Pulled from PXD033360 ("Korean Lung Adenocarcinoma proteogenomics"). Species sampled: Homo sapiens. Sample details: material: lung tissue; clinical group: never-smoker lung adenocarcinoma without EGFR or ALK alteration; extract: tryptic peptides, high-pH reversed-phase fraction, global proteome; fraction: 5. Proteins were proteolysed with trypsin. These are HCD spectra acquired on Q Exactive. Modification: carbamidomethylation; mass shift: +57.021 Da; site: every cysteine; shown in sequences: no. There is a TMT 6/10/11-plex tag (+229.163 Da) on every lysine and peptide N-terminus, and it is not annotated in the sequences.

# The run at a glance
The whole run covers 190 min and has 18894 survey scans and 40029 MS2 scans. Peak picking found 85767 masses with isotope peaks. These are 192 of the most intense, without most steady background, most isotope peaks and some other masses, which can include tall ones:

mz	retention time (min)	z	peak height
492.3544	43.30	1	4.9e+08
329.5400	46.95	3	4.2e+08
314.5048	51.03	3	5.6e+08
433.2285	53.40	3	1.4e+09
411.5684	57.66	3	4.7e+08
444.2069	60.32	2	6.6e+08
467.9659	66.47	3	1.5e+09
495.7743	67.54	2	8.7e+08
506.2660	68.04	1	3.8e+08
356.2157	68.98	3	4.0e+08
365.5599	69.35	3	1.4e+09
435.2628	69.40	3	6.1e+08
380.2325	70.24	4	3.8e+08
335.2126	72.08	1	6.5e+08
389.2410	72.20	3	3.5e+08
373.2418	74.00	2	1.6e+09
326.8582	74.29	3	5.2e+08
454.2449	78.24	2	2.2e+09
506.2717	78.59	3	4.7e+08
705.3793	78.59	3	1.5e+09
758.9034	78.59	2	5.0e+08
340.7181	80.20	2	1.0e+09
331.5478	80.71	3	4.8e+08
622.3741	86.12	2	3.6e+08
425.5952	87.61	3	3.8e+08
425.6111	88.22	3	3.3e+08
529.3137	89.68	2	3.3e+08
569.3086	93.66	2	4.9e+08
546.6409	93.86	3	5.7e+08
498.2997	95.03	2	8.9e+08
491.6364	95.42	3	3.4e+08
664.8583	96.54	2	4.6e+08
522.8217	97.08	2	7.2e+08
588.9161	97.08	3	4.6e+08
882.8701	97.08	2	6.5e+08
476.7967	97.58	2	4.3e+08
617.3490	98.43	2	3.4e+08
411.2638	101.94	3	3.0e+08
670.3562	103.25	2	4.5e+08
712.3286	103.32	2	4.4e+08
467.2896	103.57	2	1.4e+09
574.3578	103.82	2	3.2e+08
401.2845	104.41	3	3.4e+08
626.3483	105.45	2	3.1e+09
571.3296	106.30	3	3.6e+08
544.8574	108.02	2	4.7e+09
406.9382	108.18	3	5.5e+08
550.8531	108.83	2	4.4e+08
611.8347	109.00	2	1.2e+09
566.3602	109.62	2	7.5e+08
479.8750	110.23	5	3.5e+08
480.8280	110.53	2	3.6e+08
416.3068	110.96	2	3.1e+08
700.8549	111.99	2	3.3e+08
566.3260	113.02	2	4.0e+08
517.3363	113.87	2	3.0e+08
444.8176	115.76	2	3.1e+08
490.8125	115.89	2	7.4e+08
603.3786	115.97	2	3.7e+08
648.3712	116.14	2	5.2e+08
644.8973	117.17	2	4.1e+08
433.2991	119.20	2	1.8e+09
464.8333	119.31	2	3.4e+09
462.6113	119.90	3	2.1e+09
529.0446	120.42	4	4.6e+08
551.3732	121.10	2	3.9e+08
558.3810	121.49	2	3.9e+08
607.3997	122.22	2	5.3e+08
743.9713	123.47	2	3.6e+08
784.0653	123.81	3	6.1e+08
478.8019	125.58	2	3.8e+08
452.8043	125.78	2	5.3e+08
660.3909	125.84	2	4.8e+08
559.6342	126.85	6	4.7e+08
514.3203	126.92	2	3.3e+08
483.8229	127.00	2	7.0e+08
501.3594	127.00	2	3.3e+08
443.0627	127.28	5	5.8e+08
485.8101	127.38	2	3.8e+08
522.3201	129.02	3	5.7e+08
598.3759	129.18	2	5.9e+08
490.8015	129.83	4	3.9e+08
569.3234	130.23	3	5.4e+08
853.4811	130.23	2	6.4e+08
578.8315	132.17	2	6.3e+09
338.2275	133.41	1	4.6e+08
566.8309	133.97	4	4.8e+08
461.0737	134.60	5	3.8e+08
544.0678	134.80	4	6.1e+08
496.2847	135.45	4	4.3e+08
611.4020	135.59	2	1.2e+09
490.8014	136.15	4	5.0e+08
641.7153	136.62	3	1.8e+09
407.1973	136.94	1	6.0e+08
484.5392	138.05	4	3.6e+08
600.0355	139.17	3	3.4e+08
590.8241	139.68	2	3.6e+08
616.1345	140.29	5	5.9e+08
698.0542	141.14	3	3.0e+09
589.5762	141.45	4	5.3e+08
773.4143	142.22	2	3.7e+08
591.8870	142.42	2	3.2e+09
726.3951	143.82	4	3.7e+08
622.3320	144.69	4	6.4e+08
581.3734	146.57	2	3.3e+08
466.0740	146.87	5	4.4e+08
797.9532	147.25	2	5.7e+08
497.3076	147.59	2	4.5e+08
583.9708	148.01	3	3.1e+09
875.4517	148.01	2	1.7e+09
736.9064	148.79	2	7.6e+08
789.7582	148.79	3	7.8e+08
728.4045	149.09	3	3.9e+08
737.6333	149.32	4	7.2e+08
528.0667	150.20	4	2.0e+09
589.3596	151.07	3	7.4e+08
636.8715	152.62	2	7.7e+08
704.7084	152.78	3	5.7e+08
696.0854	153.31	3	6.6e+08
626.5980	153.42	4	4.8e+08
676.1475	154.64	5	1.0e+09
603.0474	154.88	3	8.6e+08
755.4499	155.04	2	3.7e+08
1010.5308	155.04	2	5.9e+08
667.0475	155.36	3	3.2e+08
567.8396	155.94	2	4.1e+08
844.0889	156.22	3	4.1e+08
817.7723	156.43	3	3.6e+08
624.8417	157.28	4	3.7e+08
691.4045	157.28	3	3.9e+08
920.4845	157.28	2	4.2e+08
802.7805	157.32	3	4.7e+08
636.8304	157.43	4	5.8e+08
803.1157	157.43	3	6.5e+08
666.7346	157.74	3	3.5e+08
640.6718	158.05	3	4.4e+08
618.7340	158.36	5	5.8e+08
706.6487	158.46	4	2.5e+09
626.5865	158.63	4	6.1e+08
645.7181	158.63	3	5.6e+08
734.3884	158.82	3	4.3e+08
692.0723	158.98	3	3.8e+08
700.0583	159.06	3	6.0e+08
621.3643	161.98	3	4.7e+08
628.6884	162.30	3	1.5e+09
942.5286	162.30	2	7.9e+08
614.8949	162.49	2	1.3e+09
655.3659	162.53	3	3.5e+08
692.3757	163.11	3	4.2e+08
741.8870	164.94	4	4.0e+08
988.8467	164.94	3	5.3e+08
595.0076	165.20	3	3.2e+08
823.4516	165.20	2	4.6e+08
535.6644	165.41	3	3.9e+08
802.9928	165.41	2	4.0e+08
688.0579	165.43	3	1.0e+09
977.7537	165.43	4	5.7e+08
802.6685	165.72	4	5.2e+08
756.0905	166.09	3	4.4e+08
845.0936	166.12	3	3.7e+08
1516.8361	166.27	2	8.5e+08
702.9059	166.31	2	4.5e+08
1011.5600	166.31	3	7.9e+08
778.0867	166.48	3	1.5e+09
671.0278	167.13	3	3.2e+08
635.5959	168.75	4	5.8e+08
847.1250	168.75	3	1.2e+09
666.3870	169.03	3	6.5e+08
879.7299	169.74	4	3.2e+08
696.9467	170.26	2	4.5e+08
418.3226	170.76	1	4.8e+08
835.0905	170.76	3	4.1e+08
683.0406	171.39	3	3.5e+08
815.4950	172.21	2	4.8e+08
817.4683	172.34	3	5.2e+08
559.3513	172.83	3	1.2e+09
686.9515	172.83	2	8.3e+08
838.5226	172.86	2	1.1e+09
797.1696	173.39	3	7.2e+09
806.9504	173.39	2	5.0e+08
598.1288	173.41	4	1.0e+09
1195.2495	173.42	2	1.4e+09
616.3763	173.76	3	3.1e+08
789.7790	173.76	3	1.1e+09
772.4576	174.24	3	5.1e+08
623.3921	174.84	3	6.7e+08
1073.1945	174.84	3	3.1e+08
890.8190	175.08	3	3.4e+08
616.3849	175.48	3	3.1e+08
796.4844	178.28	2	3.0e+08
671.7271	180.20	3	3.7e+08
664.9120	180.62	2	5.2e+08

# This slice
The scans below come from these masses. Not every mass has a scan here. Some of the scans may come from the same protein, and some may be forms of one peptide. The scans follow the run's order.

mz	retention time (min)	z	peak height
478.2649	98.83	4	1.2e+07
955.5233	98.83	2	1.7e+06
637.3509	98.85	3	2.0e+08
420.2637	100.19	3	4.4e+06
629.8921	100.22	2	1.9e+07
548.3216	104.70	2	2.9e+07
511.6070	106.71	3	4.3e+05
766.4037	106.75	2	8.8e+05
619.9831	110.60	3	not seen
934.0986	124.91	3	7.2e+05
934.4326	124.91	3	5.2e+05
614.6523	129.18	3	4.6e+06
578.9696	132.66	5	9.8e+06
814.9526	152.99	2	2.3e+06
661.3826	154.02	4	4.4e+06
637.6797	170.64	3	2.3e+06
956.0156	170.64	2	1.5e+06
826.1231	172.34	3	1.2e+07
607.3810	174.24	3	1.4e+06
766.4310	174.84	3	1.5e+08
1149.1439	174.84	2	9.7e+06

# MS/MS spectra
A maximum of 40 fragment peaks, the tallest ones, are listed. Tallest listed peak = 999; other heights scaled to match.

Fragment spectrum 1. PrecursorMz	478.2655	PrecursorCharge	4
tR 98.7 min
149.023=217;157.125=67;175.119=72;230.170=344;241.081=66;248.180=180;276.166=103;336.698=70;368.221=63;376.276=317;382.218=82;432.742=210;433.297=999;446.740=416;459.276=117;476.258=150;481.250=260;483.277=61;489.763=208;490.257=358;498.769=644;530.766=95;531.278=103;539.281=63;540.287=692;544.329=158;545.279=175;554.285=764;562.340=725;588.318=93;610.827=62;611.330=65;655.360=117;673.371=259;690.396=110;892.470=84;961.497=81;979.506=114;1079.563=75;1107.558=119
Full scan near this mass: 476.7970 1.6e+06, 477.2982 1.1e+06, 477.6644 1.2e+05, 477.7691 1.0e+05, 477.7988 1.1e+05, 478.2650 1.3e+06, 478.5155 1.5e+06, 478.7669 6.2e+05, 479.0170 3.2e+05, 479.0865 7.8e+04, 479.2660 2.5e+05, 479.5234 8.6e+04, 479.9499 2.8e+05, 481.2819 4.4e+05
Suggested sequence: REFTESQLQEGK [firm, 99%]
From: Transgelin (TAGLN, Q01995)
Ions assigned: 433.30 = y2, 554.29 = b7^2, 562.34 = y3, 446.74 = b5^2, 490.26 = b6^2, 230.17 = whole tag, 376.28 = y1, 481.25 = b6-18^2, 673.37 = y4-17, 545.28 = b7-18^2, 544.33 = y3-18, 1107.56 = b7, 979.51 = b6, 690.40 = y4, 892.47 = b5, 382.22 = b4^2, 961.50 = b6-18, 1079.56 = a7, 336.70 = y4-18^2, 611.33 = b8^2 M+1, 610.83 = b8^2

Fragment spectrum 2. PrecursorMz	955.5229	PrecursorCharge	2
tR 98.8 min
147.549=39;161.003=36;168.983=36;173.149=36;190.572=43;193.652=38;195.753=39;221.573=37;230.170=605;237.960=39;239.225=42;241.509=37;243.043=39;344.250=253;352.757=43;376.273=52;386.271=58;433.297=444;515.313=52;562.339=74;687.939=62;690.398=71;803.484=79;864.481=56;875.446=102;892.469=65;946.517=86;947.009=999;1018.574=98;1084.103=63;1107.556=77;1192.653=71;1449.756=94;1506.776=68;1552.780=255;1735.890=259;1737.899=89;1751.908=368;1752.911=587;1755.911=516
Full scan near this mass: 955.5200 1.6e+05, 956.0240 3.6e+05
The same neutral mass as scan 1, at another charge and at about the same time. The peaks in common include that scan's b5, b7, y1, y2, y3 and y4.
Suggested sequence: REFTESQLQEGK [firm, 99%]
From: Transgelin (TAGLN, Q01995)
Ions assigned: 947.01 = prec-17^2, 230.17 = whole tag, 433.30 = y2, 875.45 = b5-17, 1018.57 = y7, 946.52 = prec-18^2, 803.48 = y5, 1107.56 = b7, 562.34 = y3, 690.40 = y4, 1506.78 = y11-18, 892.47 = b5, 386.27 = b1, 864.48 = a5, 376.27 = y1, 515.31 = b2

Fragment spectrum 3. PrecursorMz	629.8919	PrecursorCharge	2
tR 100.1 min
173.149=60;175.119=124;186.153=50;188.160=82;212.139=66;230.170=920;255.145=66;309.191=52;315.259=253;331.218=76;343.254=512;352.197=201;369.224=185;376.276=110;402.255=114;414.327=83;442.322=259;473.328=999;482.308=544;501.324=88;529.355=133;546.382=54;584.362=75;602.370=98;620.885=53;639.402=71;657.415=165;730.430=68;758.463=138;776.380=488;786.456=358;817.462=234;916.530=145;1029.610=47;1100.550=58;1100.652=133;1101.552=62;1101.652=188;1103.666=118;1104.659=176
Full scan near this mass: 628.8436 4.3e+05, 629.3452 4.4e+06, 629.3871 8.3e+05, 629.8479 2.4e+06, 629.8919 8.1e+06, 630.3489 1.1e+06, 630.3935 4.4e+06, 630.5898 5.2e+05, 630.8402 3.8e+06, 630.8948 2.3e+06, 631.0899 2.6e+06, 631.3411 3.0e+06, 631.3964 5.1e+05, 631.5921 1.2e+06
Suggested sequence: LVSQEPK [firm, 99%]
From: DNA damage-binding protein 1 (DDB1, Q16531) (or a close relative)
Ions assigned: 473.33 = y2, 230.17 = whole tag, 343.25 = b1, 786.46 = b5, 442.32 = b2, 315.26 = a1, 817.46 = y5, 657.42 = b4, 916.53 = y6, 758.46 = a5, 529.36 = b3, 376.28 = y1, 602.37 = y3, 414.33 = a2, 584.36 = y3-18, 639.40 = b4-18, 730.43 = y4, 620.89 = prec-18^2
Likely interfering peptide: TAVCDIPPR [z=2] - 175.12 = y1, 369.22 = y3, 402.26 = b2, 482.31 = y4, 501.32 = b3, 776.38 = b5

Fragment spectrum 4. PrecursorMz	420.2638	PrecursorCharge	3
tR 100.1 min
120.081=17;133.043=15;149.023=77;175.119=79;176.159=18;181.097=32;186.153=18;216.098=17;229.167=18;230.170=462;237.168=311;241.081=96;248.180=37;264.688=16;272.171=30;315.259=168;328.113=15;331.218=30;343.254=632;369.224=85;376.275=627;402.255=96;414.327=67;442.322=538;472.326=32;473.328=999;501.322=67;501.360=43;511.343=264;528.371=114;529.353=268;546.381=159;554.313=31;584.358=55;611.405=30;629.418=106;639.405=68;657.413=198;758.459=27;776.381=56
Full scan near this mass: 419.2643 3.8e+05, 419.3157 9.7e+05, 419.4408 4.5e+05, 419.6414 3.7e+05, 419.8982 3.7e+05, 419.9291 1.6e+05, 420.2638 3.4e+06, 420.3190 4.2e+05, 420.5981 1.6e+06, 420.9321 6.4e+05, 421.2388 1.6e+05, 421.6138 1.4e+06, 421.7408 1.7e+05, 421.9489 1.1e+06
The same neutral mass as scan 3, at another charge and at about the same time. Shared peaks include that scan's b1, b2, b3, b4, y1 and y2.
Suggested sequence: LVSQEPK [firm, 99%]
From: DNA damage-binding protein 1 (DDB1, Q16531) (or a close relative)
Ions assigned: 473.33 = y2, 343.25 = b1, 376.28 = y1, 442.32 = b2, 230.17 = whole tag, 237.17 = y2^2, 529.35 = b3, 511.34 = b3-18, 657.41 = b4, 315.26 = a1, 629.42 = a4, 639.41 = b4-18, 414.33 = a2, 584.36 = y3-18, 501.36 = a3, 216.10 = int SQ

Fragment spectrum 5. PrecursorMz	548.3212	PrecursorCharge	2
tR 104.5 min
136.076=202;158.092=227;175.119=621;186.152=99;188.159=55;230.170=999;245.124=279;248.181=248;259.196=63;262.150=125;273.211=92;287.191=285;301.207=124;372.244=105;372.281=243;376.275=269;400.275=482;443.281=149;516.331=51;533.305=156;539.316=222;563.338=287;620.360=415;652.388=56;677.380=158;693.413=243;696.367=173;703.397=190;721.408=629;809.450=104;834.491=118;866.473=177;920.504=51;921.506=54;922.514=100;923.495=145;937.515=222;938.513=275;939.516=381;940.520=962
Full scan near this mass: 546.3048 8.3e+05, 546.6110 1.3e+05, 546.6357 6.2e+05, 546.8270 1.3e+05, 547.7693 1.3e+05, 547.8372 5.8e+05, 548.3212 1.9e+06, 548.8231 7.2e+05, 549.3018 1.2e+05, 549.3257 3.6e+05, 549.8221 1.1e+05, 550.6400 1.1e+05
Suggested sequence: GIYGTISR [firm, 99%]
From: Complement C5 (C5, P01031)
Ions assigned: 230.17 = whole tag, 721.41 = b5, 175.12 = y1, 400.28 = b2, 620.36 = b4, 563.34 = b3, 287.19 = b1, 245.12 = y2-17, 372.28 = a2, 693.41 = a5, 158.09 = y1-17, 539.32 = prec-18^2, 136.08 = Y immonium, 703.40 = b5-18, 696.37 = y6, 533.31 = y5, 262.15 = y2, 834.49 = b6, 809.45 = y7, 259.20 = a1

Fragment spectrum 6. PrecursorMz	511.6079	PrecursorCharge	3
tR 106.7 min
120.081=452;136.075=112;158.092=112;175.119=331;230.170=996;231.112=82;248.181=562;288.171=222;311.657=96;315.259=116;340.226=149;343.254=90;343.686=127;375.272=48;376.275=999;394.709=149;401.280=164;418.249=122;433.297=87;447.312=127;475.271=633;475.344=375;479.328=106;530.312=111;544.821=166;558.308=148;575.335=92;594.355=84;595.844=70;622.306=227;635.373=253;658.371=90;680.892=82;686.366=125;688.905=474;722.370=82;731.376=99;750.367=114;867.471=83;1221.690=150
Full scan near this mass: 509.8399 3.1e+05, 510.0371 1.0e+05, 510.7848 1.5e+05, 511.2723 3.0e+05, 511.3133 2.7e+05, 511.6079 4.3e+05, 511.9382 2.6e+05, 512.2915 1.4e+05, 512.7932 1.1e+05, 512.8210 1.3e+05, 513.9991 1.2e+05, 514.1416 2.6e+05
Suggested sequence: TSGM(+15.99)QFCVK with an M+1 precursor [firm, 99%]
From: Complement C5 (C5, P01031)
Ions assigned: 376.28 = y1, 230.17 = whole tag, 475.27 = b3, 120.08 = F immonium, 475.34 = y2, 635.37 = y3, 622.31 = b4, 558.31 = b4-64, 686.37 = b5-64, 418.25 = b2, 750.37 = b5, 722.37 = a5

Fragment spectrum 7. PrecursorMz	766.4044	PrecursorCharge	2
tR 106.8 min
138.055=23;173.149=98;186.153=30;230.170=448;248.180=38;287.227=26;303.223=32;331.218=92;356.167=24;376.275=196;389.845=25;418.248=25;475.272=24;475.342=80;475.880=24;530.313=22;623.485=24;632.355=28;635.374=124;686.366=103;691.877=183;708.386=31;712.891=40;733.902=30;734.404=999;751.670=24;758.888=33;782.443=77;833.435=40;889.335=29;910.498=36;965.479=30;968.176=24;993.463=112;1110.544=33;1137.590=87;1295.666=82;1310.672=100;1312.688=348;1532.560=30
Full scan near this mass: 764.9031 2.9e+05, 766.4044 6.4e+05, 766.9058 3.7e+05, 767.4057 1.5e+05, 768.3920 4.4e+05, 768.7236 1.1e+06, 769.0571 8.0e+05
Suggested sequence: TSGM(+15.99)QFCVK [firm, 99%]
From: Complement C5 (C5, P01031)
Ions assigned: 734.40 = prec-64^2, 230.17 = whole tag, 376.28 = y1, 635.37 = y3, 993.46 = b7-64, 686.37 = b5-64, 331.22 = b1, 1137.59 = y8-64, 475.34 = y2, 782.44 = y4, 833.44 = b6-64, 910.50 = y5, 303.22 = a1, 418.25 = b2, 475.27 = b3

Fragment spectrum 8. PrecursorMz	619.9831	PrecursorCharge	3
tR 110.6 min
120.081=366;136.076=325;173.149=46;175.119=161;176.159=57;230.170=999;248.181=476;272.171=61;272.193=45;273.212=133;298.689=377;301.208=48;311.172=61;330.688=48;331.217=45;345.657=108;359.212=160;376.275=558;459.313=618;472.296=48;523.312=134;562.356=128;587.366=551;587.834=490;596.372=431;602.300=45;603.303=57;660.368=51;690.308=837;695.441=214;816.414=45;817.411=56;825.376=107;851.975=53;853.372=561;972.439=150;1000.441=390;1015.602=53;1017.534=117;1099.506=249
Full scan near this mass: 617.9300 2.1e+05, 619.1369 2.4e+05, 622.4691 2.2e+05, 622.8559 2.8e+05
Suggested sequence: ACNDYFVVHM(+15.99)K [firm, 99%]
From: Protein S100-A10 (S100A10, P60903)
Ions assigned: 230.17 = whole tag, 690.31 = b4, 459.31 = y2-64, 853.37 = b5, 376.28 = y1, 596.37 = y3-64, 1000.44 = b6, 298.69 = y3-64^2, 120.08 = F immonium, 136.08 = Y immonium, 1099.51 = b7, 695.44 = y4-64, 972.44 = a6, 523.31 = y2, 273.21 = a1, 825.38 = a5, 660.37 = y3, 301.21 = b1, 330.69 = y3^2

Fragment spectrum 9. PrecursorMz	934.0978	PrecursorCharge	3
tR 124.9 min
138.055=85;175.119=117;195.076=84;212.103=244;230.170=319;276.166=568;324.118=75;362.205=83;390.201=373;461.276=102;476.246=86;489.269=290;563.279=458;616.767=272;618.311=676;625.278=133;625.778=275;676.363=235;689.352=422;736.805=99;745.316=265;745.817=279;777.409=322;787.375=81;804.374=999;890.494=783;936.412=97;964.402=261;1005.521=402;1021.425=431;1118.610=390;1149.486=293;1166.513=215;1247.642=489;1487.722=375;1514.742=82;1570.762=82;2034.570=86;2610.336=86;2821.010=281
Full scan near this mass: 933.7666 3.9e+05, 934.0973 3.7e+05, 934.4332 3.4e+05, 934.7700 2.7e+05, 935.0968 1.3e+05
Suggested sequence: CVEADCGQM(+15.99)QEELDLTISAETR [good, 90%]
From: Complement C5 (C5, P01031)
Ions assigned: 804.37 = b5, 890.49 = y8, 618.31 = b3, 276.17 = y2, 1247.64 = y11, 563.28 = y5, 1021.43 = b7, 689.35 = b4, 1005.52 = y9, 1118.61 = y10, 1487.72 = y13-17, 390.20 = b1, 777.41 = y7, 230.17 = whole tag, 1149.49 = b8, 489.27 = b2, 964.40 = b6, 676.36 = y6, 175.12 = y1, 461.28 = a2, 936.41 = a6, 476.25 = y4, 362.21 = a1

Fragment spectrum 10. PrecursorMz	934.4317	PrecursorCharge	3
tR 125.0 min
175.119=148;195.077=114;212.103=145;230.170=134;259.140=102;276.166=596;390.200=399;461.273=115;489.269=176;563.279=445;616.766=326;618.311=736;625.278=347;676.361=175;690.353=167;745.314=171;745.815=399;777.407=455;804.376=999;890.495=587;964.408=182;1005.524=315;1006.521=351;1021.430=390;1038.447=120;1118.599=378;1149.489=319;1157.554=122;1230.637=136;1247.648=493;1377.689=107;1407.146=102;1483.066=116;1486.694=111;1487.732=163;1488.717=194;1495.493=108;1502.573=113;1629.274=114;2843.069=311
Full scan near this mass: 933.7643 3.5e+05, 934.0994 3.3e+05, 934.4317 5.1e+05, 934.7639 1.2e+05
Suggested sequence: CVEADCGQM(+15.99)QEELDLTISAETR with an M+1 precursor [good, 90%]
From: Complement C5 (C5, P01031)
Ions assigned: 804.38 = b5, 618.31 = b3, 276.17 = y2, 890.50 = y8, 1247.65 = y11, 777.41 = y7, 563.28 = y5, 390.20 = b1, 1021.43 = b7, 1118.60 = y10, 1006.52 = y9 M+1, 1149.49 = b8, 1005.52 = y9, 964.41 = b6, 489.27 = b2, 676.36 = y6, 1487.73 = y13-17, 175.12 = y1, 230.17 = whole tag, 461.27 = a2, 259.14 = y2-17

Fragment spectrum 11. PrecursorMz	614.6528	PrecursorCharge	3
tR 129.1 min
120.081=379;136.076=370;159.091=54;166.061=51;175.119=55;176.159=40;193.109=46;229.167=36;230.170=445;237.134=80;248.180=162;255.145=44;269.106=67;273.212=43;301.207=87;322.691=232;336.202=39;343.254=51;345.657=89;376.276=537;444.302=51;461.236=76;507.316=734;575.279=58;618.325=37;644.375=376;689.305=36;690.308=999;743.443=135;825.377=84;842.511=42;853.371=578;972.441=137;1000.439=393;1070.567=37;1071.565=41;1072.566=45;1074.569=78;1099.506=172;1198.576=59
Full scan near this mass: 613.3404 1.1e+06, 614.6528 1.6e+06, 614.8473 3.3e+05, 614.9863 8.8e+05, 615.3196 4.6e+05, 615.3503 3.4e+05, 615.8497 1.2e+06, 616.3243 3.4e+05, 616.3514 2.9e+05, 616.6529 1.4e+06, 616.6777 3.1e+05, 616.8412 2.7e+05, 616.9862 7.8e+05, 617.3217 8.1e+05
Relative to scan 8, this peptide measures about 15.99 Da lighter. Recurring here: that scan's b1, b4, b5, b6, b7 and y1. Shifted by that mass, divided by the ion's charge: scan 8's y2 to 507.32, y3 to 644.38, y3^2 to 322.69.
Suggested sequence: ACNDYFVVHMK [firm, 99%]
From: Protein S100-A10 (S100A10, P60903)
Ions assigned: 690.31 = b4, 507.32 = y2, 853.37 = b5, 376.28 = y1, 230.17 = whole tag, 1000.44 = b6, 120.08 = F immonium, 644.38 = y3, 136.08 = Y immonium, 322.69 = y3^2, 1099.51 = b7, 972.44 = a6, 743.44 = y4, 301.21 = b1, 825.38 = a5, 237.13 = int VH, 461.24 = b2, 269.11 = int HM, 1198.58 = b8, 575.28 = b3, 273.21 = a1, 842.51 = y5, 336.20 = int VVH

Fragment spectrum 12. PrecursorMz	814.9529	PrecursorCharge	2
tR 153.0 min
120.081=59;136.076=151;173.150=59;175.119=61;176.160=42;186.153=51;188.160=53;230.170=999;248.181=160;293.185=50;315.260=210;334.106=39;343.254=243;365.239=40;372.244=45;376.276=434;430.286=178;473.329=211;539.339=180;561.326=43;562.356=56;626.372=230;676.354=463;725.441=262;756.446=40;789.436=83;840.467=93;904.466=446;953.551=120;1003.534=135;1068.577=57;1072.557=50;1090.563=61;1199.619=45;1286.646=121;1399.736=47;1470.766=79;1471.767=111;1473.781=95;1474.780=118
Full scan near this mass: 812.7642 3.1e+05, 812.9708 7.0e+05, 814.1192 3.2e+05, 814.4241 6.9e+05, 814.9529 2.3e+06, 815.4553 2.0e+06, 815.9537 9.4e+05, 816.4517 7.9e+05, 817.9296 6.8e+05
Suggested sequence: LSMDIDVSYK [firm, 99%]
From: Complement C5 (C5, P01031)
Ions assigned: 230.17 = whole tag, 676.35 = b4, 904.47 = b6, 376.28 = y1, 725.44 = y4, 343.25 = b1, 626.37 = y3, 315.26 = a1, 539.34 = y2, 430.29 = b2, 136.08 = Y immonium, 1003.53 = b7, 1286.65 = y9, 953.55 = y6, 840.47 = y5, 789.44 = b5, 1090.56 = b8, 1068.58 = y7, 1072.56 = b8-18, 1199.62 = y8, 561.33 = b3, 334.11 = int SMD

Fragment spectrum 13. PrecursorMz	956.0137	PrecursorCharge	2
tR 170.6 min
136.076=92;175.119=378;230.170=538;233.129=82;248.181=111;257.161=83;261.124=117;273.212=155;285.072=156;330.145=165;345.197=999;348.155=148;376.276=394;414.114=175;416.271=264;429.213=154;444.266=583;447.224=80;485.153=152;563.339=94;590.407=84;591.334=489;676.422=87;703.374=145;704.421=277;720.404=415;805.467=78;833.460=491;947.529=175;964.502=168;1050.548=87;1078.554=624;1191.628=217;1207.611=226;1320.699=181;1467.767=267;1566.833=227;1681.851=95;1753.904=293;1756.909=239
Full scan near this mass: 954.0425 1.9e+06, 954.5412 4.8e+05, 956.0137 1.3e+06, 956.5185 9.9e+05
Suggested sequence: DVFLEMNIPYSVVR [firm, 99%]
From: Complement C5 (C5, P01031)
Ions assigned: 345.20 = b1, 1078.55 = b7, 444.27 = b2, 230.17 = whole tag, 833.46 = b5, 591.33 = b3, 720.40 = y6, 175.12 = y1, 704.42 = b4, 1467.77 = y12, 416.27 = a2, 1566.83 = y13, 1207.61 = y10, 1191.63 = b8, 1320.70 = y11, 947.53 = y8, 964.50 = b6, 330.15 = int PYS-18, 348.16 = int PYS, 703.37 = y6-17, 261.12 = int PY, 563.34 = a3, 136.08 = Y immonium, 676.42 = a4, 1050.55 = a7, 257.16 = y2-17, 233.13 = int PY-28, 447.22 = int PYSV, 805.47 = a5

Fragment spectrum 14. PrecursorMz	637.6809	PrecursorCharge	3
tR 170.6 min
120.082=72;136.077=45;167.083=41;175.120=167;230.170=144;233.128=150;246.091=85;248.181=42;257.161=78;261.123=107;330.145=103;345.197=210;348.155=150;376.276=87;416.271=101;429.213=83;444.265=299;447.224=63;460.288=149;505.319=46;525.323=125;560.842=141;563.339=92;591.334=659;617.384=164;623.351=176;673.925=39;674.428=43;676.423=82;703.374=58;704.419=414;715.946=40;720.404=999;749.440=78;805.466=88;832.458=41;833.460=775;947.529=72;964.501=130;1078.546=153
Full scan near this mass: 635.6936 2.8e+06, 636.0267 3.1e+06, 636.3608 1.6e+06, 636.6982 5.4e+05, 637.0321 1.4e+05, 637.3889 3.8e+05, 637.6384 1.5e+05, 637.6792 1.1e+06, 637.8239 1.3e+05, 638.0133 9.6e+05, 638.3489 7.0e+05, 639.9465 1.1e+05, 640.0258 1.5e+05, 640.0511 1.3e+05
Same neutral mass as scan 13, at another charge and at about the same time. Recurring here: scan 13's b3, b4, b5, b6, b7, y1, y6 and y8.
Suggested sequence: DVFLEMNIPYSVVR [firm, 99%]
From: Complement C5 (C5, P01031)
Ions assigned: 720.40 = y6, 833.46 = b5, 591.33 = b3, 704.42 = b4, 444.27 = b2, 345.20 = b1, 623.35 = y5, 175.12 = y1, 1078.55 = b7, 233.13 = int PY-28, 348.16 = int PYS, 460.29 = y4, 230.17 = whole tag, 964.50 = b6, 261.12 = int PY, 330.15 = int PYS-18, 416.27 = a2, 563.34 = a3, 805.47 = a5, 246.09 = int MN, 676.42 = a4, 257.16 = y2-17, 947.53 = y8, 120.08 = F immonium, 447.22 = int PYSV, 703.37 = y6-17, 136.08 = Y immonium

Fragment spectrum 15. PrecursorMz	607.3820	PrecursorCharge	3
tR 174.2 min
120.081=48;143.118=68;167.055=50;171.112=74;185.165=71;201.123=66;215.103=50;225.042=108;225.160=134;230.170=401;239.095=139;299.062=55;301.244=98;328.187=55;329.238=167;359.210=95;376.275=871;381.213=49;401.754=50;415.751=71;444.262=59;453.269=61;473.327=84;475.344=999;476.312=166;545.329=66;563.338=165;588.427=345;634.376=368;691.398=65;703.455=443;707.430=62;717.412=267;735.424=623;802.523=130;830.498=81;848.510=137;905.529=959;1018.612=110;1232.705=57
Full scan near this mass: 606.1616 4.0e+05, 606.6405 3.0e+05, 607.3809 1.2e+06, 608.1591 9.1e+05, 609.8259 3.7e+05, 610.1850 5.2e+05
Suggested sequence: VFSATLGLVDIVK [firm, 99%]
From: Poly [ADP-ribose] polymerase 1 (PARP1, P09874)
Ions assigned: 475.34 = y2, 905.53 = b7, 376.28 = y1, 735.42 = b5, 703.46 = y4, 230.17 = whole tag, 634.38 = b4, 588.43 = y3, 717.41 = b5-18, 329.24 = b1, 563.34 = b3, 848.51 = b6, 802.52 = y5, 1018.61 = b8, 301.24 = a1, 830.50 = b6-18, 171.11 = int LG, 143.12 = int LG-28, 545.33 = b3-18, 707.43 = a5, 1232.71 = b10, 328.19 = int LVD, 215.10 = int VD, 120.08 = F immonium

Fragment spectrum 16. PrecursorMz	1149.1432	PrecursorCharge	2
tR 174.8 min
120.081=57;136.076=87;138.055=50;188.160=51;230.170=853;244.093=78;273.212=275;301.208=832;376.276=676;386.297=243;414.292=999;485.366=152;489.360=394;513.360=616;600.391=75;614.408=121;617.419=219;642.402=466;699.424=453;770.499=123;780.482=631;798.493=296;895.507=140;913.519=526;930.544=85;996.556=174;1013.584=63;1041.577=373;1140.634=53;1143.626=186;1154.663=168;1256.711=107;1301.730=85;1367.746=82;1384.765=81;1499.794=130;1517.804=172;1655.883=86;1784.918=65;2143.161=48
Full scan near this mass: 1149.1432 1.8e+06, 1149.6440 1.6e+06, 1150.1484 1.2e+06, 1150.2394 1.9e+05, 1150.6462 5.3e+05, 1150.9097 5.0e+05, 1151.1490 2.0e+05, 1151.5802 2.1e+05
Suggested sequence: ALVEGVDQLFTDYQIK [firm, 99%]
From: Complement C5 (C5, P01031)
Ions assigned: 414.29 = b2, 230.17 = whole tag, 301.21 = b1, 376.28 = y1, 780.48 = y4, 513.36 = b3, 913.52 = b7, 642.40 = b4, 699.42 = b5, 489.36 = y2, 1041.58 = b8, 798.49 = b6, 273.21 = a1, 386.30 = a2, 617.42 = y3, 1143.63 = y7, 996.56 = y6, 1517.80 = b12, 1154.66 = b9, 485.37 = a3, 895.51 = y5, 1499.79 = y10, 770.50 = a6, 614.41 = a4, 1256.71 = y8, 136.08 = Y immonium, 1655.88 = y12, 1301.73 = b10, 1367.75 = y9-17, 1384.77 = y9, 244.09 = int DQ, 600.39 = y3-17, 1784.92 = y13, 1013.58 = a8, 120.08 = F immonium, 1140.63 = prec-17^2

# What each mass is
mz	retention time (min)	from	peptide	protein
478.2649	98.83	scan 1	REFTESQLQEGK	TAGLN
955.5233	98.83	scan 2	REFTESQLQEGK	TAGLN
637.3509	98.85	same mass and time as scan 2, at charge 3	REFTESQLQEGK	TAGLN
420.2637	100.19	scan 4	LVSQEPK	DDB1 (or a close relative)
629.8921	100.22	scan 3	LVSQEPK	DDB1 (or a close relative)
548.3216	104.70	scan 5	GIYGTISR	C5
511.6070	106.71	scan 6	TSGM(+15.99)QFCVK with an M+1 precursor	C5
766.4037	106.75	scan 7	TSGM(+15.99)QFCVK	C5
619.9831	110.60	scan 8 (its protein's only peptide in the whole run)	ACNDYFVVHM(+15.99)K	S100A10 (rests on one peptide)
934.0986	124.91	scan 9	CVEADCGQM(+15.99)QEELDLTISAETR	C5
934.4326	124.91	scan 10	CVEADCGQM(+15.99)QEELDLTISAETR with an M+1 precursor	C5
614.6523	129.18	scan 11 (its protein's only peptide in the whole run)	ACNDYFVVHMK	S100A10 (rests on one peptide)
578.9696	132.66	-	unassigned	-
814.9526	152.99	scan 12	LSMDIDVSYK	C5
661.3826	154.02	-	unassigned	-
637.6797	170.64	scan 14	DVFLEMNIPYSVVR	C5
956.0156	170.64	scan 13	DVFLEMNIPYSVVR	C5
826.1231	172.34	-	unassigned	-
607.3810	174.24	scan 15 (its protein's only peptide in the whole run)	VFSATLGLVDIVK	PARP1 (rests on one peptide)
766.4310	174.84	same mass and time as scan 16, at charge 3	ALVEGVDQLFTDYQIK	C5
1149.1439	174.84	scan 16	ALVEGVDQLFTDYQIK	C5

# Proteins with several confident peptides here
- Scans 5, 6, 7, 9, 10, 12, 13, 14 and 16: 6 peptides of Complement C5 (C5, P01031). These scans cover residues 822-835, 850-858, 948-955, 1309-1318, 1441-1456 and 1527-1548 of its 1676 residues.